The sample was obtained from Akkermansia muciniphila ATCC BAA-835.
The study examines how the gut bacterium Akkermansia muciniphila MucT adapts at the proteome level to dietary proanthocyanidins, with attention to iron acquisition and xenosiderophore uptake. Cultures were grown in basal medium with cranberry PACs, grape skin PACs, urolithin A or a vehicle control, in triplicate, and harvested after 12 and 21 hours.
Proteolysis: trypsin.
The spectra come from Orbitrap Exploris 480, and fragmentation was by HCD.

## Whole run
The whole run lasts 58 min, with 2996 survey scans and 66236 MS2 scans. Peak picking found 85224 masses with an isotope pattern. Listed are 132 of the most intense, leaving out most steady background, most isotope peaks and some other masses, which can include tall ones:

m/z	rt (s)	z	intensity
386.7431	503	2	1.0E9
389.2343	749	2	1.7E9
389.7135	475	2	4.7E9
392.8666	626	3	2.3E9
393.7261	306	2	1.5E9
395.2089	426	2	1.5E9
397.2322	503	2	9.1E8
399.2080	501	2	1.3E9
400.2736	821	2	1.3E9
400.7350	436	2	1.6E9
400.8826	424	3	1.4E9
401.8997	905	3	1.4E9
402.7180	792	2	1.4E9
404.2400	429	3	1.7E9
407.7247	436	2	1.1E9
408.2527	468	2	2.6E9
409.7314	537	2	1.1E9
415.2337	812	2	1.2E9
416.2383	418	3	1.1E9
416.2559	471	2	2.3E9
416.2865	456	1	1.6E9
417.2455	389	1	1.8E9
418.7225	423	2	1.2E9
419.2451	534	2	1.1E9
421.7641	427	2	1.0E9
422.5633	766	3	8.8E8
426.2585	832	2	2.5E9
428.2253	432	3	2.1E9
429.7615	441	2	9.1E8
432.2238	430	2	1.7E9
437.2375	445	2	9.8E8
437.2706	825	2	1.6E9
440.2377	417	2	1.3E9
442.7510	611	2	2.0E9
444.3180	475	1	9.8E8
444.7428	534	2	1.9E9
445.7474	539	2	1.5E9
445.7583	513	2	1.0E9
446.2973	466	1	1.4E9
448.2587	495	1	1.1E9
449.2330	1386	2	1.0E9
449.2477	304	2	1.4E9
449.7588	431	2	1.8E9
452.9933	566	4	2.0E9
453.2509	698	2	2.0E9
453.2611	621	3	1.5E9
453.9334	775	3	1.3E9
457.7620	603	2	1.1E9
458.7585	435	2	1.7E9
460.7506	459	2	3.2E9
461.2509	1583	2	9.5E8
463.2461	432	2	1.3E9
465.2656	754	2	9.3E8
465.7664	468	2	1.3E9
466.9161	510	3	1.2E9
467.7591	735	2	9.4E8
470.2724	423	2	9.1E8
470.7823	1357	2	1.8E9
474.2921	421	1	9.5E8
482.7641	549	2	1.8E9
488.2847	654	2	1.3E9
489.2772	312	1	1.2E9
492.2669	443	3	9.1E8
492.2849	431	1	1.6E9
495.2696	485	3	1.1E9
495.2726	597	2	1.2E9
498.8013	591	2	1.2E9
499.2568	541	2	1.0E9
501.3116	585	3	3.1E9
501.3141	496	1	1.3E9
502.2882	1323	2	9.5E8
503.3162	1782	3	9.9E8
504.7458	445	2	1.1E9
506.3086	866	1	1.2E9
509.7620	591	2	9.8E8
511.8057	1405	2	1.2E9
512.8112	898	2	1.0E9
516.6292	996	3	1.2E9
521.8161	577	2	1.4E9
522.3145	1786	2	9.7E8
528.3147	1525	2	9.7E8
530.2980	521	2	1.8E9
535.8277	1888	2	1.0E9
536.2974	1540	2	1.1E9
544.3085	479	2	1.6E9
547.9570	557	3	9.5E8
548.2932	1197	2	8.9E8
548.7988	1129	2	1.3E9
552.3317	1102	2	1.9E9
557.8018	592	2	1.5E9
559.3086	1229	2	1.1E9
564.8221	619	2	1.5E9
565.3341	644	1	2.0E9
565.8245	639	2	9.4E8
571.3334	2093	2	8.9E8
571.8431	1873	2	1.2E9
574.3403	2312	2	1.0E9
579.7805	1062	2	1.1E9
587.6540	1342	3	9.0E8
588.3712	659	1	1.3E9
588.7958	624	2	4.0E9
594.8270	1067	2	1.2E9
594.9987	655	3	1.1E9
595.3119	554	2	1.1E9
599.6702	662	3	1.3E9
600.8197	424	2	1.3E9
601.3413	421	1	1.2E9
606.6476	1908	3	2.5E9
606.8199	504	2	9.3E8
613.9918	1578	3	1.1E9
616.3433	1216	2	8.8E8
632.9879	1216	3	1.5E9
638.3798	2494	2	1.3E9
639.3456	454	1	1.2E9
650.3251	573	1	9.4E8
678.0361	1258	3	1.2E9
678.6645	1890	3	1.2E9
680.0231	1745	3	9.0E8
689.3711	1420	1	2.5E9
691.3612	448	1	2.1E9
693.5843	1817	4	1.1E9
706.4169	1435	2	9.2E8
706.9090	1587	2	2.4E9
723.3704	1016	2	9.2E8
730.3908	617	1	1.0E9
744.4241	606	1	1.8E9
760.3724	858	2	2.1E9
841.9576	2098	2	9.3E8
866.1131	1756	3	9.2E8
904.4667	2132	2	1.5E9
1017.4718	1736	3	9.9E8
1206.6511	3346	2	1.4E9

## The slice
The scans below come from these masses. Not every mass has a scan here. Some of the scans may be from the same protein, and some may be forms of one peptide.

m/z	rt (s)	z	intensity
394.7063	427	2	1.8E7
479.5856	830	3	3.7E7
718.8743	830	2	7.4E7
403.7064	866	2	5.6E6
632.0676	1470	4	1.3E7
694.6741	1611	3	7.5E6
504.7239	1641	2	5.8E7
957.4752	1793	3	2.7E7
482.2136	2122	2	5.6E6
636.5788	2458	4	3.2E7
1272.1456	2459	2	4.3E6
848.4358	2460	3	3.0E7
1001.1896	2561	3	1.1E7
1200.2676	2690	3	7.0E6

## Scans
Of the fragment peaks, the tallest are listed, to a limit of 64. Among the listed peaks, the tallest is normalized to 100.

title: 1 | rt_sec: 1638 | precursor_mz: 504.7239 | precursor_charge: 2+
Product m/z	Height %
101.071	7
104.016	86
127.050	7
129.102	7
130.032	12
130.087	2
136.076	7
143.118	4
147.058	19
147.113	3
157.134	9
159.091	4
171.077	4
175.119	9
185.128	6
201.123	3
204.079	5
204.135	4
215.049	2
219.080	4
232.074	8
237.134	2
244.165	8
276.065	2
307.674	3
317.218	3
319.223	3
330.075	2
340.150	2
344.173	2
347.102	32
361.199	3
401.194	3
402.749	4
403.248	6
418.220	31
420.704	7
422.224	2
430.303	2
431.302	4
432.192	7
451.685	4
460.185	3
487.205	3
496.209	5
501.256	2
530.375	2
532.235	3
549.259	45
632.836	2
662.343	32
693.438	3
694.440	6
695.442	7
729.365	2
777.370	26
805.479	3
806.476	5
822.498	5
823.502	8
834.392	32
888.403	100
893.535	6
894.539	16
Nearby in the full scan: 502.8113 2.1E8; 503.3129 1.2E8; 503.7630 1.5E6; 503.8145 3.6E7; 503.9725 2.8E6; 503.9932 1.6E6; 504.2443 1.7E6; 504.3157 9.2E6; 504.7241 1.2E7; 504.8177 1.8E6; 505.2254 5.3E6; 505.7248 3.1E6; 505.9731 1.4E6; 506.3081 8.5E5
Best match: C(+71.04)GDIMGWR (very likely)
Labelled peaks:
a1 147.058
immonium W 159.091
y1 175.119
a2 204.079
b2 232.074
y2-NH3 344.173
b3 347.102
y2 361.199
y3-NH3 401.194
y3 418.220
a4 432.192
b4 460.185
precursor-NH3^2 496.209
y4-NH3 532.235
y4 549.259
y5 662.343
y6 777.370
y7 834.392

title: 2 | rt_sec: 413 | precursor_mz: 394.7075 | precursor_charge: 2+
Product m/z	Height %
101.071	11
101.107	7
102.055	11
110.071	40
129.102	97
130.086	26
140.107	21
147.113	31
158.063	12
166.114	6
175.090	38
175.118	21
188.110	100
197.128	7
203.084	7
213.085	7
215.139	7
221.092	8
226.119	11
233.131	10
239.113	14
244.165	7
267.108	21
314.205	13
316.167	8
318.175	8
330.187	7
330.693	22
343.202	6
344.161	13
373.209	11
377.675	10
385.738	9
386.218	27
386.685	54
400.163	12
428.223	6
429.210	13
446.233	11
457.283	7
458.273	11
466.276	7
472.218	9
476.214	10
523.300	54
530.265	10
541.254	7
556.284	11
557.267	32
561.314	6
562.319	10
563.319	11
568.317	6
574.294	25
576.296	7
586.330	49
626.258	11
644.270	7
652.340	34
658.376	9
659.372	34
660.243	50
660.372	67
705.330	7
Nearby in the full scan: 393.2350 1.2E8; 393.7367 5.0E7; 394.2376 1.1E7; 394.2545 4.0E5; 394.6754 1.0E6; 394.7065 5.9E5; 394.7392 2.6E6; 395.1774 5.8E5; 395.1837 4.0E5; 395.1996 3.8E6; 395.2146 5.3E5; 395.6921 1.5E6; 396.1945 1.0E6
Best match: CVERPGK (very likely)
Labelled peaks:
immonium K 101.107
immonium E 102.055
y1-H2O 129.102
y1-NH3 130.086
y1 147.113
a2 175.090
b2 203.084
y6^2 343.202
y4 457.283
y5-H2O 568.317
y5 586.330

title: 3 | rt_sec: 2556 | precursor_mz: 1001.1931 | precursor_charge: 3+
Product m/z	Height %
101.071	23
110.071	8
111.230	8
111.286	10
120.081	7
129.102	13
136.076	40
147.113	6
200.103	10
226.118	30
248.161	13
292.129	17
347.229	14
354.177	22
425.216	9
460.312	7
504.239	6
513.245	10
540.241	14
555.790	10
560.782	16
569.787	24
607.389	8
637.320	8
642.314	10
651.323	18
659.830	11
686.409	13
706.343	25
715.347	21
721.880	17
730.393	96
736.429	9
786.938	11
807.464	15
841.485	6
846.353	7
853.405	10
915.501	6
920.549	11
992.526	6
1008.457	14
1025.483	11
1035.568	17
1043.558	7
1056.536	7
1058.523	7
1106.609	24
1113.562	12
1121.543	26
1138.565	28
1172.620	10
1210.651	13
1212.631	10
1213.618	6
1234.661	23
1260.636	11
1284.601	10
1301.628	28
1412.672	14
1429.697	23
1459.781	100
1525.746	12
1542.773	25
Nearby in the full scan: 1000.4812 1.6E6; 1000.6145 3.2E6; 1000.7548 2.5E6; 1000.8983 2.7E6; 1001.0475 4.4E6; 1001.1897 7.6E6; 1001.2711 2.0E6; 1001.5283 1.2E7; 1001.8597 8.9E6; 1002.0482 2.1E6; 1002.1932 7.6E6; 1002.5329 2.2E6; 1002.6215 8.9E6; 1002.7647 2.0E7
Best match: QAATLVHCSNLYQIPQQADLAEFIVTK (near certain)
Labelled peaks:
a1 101.071
immonium H 110.071
immonium F 120.081
y1-H2O 129.102
immonium Y 136.076
y1 147.113
b2 200.103
int(PQ) 226.118
y2 248.161
int(YQ) 292.129
y3 347.229
b4-H2O 354.177
int(PQQA) 425.216
y4 460.312
b10-H2O^2 504.239
b10^2 513.245
int(PQQAD) 540.241
b11-H2O^2 560.782
b11^2 569.787
b12-H2O^2 642.314
b12^2 651.323
b13-H2O^2 706.343
b13^2 715.347
y13-NH3^2 721.880
y13^2 730.393
y6 736.429
y14^2 786.938
y7 807.464
y8 920.549
b10-NH3 1008.457
b10 1025.483
y9 1035.568
y10 1106.609
b11-NH3 1121.543
b11 1138.565
y11 1234.661
b12-NH3 1284.601
b12 1301.628
b13-NH3 1412.672
b13 1429.697
y13 1459.781
b14-NH3 1525.746
b14 1542.773

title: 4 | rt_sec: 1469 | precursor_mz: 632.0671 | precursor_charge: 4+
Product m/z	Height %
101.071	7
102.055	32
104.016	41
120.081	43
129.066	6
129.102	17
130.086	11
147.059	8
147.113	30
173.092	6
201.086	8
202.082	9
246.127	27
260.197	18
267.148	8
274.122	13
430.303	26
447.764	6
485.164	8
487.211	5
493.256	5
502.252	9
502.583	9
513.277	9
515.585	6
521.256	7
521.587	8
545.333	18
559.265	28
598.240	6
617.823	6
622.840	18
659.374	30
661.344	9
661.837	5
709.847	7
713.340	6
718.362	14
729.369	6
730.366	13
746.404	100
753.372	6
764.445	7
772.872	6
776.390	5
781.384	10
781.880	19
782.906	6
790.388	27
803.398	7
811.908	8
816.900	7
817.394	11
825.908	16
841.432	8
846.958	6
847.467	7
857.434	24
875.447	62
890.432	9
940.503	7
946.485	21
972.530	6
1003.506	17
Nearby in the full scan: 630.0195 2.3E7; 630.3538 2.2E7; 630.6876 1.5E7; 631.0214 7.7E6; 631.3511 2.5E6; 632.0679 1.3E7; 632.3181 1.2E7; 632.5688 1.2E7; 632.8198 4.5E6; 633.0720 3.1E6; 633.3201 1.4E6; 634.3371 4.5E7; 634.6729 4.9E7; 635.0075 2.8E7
Best match: C(+71.04)VERPGKVFFSNSGAESNDGLIK (likely)
Labelled peaks:
int(GA-CO) 101.071
immonium E 102.055
immonium F 120.081
int(GA) 129.066
y1-H2O 129.102
y1-NH3 130.086
a1 147.059
y1 147.113
int(AE-CO) 173.092
int(AE) 201.086
int(SN) 202.082
a2 246.127
y2 260.197
b2 274.122
y4 430.303
y10-H2O^2 493.256
y10^2 502.252
y5 545.333
b4 559.265
b10^2 617.823
y6 659.374
b11^2 661.344
b12-NH3^2 709.847
b6 713.340
b12^2 718.362
y7 746.404
b14-H2O^2 781.384
b14-NH3^2 781.880
b14^2 790.388
b15-H2O^2 816.900
b15-NH3^2 817.394
b15^2 825.908
b7 841.432
y8-H2O 857.434
y8 875.447
b16^2 890.432
b8 940.503
y9 946.485
y10 1003.506

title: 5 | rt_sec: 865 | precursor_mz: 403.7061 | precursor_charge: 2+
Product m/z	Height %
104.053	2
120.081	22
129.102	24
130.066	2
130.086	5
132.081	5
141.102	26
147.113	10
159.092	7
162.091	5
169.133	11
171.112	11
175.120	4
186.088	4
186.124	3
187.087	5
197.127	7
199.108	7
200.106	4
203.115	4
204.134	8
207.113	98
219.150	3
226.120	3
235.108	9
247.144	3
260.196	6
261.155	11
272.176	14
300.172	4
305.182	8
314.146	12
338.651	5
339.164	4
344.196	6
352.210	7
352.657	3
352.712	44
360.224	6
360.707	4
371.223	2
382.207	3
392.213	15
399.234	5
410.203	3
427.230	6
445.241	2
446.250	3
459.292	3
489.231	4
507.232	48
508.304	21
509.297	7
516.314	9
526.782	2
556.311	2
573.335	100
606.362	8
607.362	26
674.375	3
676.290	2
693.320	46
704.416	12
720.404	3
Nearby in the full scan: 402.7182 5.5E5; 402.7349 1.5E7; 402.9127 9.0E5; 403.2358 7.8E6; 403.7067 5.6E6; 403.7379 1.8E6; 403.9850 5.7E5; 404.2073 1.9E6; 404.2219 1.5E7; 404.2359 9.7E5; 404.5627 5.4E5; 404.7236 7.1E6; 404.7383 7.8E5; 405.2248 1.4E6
Best match: LWDSTGK (near certain)
Labelled peaks:
y1-H2O 129.102
y1-NH3 130.086
y1 147.113
immonium W 159.092
y2-H2O 186.124
y2 204.134
a2 272.176
b2 300.172
y3 305.182
y6-NH3^2 338.651
y4 392.213
y5-H2O 489.231
y6-NH3 676.290
y6 693.320
Likely co-fragmented peptide: SFGGAQLK, 2+, precursor 404.22. Ions: b2 235.108, y2 260.196, y4 459.292, y5 516.314, y6 573.335, y7 720.404

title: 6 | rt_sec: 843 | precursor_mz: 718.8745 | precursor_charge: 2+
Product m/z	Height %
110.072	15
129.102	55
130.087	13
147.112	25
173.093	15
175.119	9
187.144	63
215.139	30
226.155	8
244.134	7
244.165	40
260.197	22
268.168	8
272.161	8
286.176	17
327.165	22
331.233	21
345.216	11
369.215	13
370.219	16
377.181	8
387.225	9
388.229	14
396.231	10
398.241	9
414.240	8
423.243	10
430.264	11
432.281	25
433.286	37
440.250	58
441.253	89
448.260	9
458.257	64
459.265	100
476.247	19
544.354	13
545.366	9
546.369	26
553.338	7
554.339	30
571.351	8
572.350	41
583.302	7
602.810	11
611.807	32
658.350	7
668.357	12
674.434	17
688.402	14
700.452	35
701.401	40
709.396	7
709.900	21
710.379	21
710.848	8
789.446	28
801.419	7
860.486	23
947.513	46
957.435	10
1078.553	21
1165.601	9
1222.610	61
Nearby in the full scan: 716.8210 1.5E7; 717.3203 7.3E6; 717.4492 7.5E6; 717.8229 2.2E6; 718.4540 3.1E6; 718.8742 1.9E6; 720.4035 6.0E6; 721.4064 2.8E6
Best match: TLGSMSATGQDKIK (near certain)
Labelled peaks:
y1-H2O 129.102
y1-NH3 130.087
y1 147.112
a2 187.144
b2 215.139
a3 244.165
y2 260.197
b3 272.161
y11^2 583.302
y12-H2O^2 602.810
y12^2 611.807
y13^2 668.357
y6 688.402
y7 789.446
y8 860.486
y9 947.513
y10 1078.553
y11 1165.601
y12 1222.610

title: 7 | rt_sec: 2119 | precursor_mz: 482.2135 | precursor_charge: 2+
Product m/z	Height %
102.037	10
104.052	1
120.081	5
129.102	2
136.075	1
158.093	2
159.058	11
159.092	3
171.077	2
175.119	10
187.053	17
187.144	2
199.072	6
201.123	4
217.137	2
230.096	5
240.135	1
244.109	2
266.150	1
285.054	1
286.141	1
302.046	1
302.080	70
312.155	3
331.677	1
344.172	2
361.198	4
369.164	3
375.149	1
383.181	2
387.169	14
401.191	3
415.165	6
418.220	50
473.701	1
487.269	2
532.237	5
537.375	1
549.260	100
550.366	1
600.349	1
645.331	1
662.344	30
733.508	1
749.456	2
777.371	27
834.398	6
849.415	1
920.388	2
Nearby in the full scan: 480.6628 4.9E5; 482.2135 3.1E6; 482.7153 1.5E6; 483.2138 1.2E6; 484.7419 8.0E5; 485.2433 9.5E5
Compared with scan 1, this peptide measures about 45.02 Da lighter. Recurring here: scan 1's y1, y2, y3, y4, y5, y6 and y7. Moved by the same mass: that scan's b2 to 187.053, b3 to 302.080, b4 to 415.165.
Best match: (+26.02)-CGDIMGWR (very likely)
Labelled peaks:
a1 102.037
immonium M 104.052
y1-NH3 158.093
a2 159.058
immonium W 159.092
y1 175.119
b2 187.053
int(GW) 244.109
int(GDI) 286.141
b3 302.080
y5^2 331.677
y2-NH3 344.172
y2 361.198
int(MGW) 375.149
a4 387.169
y3-NH3 401.191
b4 415.165
y3 418.220
precursor-NH3^2 473.701
y4-NH3 532.237
y4 549.260
y5 662.344
y6 777.371
y7 834.398

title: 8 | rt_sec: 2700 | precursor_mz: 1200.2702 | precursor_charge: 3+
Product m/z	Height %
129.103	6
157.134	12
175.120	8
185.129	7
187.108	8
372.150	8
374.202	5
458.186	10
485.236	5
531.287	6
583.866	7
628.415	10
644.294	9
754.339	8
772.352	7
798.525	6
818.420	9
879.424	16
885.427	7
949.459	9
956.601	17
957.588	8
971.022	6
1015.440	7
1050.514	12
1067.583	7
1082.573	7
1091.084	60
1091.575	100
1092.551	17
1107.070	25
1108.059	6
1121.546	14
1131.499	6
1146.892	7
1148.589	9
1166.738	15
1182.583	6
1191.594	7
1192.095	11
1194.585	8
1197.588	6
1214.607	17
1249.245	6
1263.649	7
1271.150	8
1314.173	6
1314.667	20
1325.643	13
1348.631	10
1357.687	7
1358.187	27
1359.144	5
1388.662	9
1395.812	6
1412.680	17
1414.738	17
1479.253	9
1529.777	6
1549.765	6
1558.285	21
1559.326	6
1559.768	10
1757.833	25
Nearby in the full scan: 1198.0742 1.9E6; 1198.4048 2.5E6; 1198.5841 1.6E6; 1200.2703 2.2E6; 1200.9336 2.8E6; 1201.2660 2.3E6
Best match: AIDGQGTELSSIMDPGSHGSTYGGNPLGTAVGLAVLR (very likely)
Labelled peaks:
a2 157.134
y1 175.120
b2 185.129
b5 485.236
y12^2 583.866
y6 628.415
b8-H2O 754.339
b8 772.352
y8 798.525
b9 885.427
y10 956.601
y23-NH3^2 1082.573
y23^2 1091.084
b23^2 1131.499
y24^2 1148.589
y12 1166.738
precursor-NH3^3 1194.585
y27^2 1314.173
y28^2 1357.687

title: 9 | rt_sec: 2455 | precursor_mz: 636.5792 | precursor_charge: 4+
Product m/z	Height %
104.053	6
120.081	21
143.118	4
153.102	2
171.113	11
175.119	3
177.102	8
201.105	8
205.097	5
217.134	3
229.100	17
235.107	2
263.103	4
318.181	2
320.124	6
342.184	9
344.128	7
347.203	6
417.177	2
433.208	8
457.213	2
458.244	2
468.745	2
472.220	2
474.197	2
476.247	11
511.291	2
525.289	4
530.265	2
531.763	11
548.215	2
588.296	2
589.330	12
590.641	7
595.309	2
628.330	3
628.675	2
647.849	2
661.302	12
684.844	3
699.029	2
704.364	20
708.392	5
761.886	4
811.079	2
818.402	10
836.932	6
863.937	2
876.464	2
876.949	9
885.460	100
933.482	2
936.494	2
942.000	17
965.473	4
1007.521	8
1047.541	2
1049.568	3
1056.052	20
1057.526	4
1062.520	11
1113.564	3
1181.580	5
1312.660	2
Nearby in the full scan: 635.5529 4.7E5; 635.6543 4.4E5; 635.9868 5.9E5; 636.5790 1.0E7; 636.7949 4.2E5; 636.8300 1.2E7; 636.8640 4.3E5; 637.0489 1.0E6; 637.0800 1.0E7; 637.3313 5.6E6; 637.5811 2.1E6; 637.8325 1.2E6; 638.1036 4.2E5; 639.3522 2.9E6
Best match: IGFDPMLPGFRHLPFNDLETAR (near certain)
Labelled peaks:
immonium M 104.053
immonium F 120.081
a2 143.118
b2-H2O 153.102
b2 171.113
y1 175.119
int(GF-CO) 177.102
int(PM-CO) 201.105
int(GF) 205.097
int(PM) 229.100
int(FD-CO) 235.107
int(FD) 263.103
b3 318.181
int(GFD) 320.124
int(PML) 342.184
int(DPM) 344.128
y3 347.203
int(GFDP) 417.177
b4 433.208
int(DPML) 457.213
int(PFND) 474.197
y4 476.247
b5 530.265
y9^2 531.763
y5 589.330
y15^3 590.641
int(PGFRH) 595.309
y16^3 628.330
b6 661.302
b12^2 684.844
y6 704.364
int(PGFRHL) 708.392
y7 818.402
y14^2 836.932
y15-NH3^2 876.949
y15^2 885.460
y16-NH3^2 933.482
y16^2 942.000
y8 965.473
y17^2 1007.521
y18-NH3^2 1047.541
y18^2 1056.052
b10-H2O 1057.526
y9 1062.520
y19^2 1113.564
y11 1312.660

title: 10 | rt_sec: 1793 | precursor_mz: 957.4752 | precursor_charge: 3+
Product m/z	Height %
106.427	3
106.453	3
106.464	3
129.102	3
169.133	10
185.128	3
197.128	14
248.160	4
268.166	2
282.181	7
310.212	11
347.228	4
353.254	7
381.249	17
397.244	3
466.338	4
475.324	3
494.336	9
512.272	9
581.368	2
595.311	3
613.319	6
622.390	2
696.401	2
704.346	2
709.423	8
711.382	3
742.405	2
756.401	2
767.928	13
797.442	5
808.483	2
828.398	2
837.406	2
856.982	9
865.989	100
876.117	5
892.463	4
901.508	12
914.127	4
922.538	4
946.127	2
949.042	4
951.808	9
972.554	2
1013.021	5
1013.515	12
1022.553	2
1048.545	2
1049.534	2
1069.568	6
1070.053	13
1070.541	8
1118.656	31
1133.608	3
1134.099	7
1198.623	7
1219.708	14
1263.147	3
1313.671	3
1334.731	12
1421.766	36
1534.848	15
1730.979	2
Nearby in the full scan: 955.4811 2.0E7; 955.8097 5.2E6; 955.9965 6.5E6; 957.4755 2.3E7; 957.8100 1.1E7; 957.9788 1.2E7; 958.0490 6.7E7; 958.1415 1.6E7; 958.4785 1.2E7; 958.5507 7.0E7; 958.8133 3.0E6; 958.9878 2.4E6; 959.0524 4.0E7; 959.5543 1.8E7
Best match: MNTEEKLNQYVLHSYGRYPMAAVR (toss-up)
Labelled peaks:
y12^2 704.346
b7-H2O 828.398
precursor-NH3^3 951.808
y17^2 1013.021
y17^2 iso1 1013.515
y18^2 1069.568
y19^2 1133.608
Likely co-fragmented peptide: IAPVISDTPVNVSFKVTK, 2+, precursor 958.05. Ions: b2 185.128, y2 248.160, b3 282.181, y3 347.228, b4 381.249, y4 475.324, b5 494.336, b6 581.368, y5 622.390, y6 709.423, b8 797.442, y8 922.538, y10 1118.656, y11 1219.708, y12 1334.731, y13 1421.766, y14 1534.848, y16 1730.979

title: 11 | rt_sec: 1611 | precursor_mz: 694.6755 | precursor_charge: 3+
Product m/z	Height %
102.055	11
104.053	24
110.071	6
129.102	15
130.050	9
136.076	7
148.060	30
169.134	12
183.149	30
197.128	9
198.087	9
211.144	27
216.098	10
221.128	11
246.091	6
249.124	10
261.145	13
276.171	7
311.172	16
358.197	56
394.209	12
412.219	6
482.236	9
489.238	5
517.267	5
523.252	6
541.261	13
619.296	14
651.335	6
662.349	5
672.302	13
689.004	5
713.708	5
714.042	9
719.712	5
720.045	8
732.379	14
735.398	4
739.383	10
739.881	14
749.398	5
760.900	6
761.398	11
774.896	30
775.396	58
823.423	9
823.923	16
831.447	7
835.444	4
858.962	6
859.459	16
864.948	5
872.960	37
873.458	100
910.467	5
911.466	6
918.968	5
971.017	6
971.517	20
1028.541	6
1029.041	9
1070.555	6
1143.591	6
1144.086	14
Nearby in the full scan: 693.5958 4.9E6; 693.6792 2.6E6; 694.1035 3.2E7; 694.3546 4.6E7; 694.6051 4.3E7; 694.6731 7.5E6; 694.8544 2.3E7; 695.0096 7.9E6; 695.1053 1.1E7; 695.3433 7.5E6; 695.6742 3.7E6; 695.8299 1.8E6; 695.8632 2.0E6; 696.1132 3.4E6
Best match: MNTEEKLNQYVLHSYGR (very likely)
Labelled peaks:
immonium E 102.055
immonium M 104.053
immonium H 110.071
immonium Y 136.076
b2 246.091
y4 482.236
y5 619.296
precursor-NH3^3 689.004
y6 732.379
y7 831.447
y15^2 918.968

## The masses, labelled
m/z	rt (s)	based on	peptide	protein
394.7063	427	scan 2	CVERPGK	Acetylornithine and succinylornithine aminotransferase (B2UQH0)
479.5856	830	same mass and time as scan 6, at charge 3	TLGSMSATGQDKIK	Acetylornithine and succinylornithine aminotransferase (B2UQH0)
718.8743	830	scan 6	TLGSMSATGQDKIK	Acetylornithine and succinylornithine aminotransferase (B2UQH0)
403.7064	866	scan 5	LWDSTGK	Acetylornithine and succinylornithine aminotransferase (B2UQH0)
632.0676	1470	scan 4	C(+71.04)VERPGKVFFSNSGAESNDGLIK (uncertain)	Acetylornithine and succinylornithine aminotransferase (B2UQH0), if the peptide is right
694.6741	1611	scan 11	MNTEEKLNQYVLHSYGR	Acetylornithine and succinylornithine aminotransferase (B2UQH0)
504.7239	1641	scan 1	C(+71.04)GDIMGWR	Acetylornithine and succinylornithine aminotransferase (B2UQH0)
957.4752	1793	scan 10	MNTEEKLNQYVLHSYGRYPMAAVR (uncertain)	Acetylornithine and succinylornithine aminotransferase (B2UQH0), if the peptide is right
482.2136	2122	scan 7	(+26.02)-CGDIMGWR	Acetylornithine and succinylornithine aminotransferase (B2UQH0)
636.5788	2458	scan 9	IGFDPMLPGFRHLPFNDLETAR	Acetylornithine and succinylornithine aminotransferase (B2UQH0)
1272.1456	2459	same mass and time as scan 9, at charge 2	IGFDPMLPGFRHLPFNDLETAR	Acetylornithine and succinylornithine aminotransferase (B2UQH0)
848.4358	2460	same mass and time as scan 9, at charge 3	IGFDPMLPGFRHLPFNDLETAR	Acetylornithine and succinylornithine aminotransferase (B2UQH0)
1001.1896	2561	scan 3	QAATLVHCSNLYQIPQQADLAEFIVTK	Acetylornithine and succinylornithine aminotransferase (B2UQH0)
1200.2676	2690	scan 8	AIDGQGTELSSIMDPGSHGSTYGGNPLGTAVGLAVLR	Acetylornithine and succinylornithine aminotransferase (B2UQH0)

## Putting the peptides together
- Scans 1, 2, 3, 5, 6, 7, 8, 9 and 11: 8 peptides of Acetylornithine and succinylornithine aminotransferase (Amuc_0872, B2UQH0). These scans cover residues 1-17, 30-36, 64-97, 144-179, 234-241 and 273-309 of its 418 residues. Scans 4 and 10 may belong here too.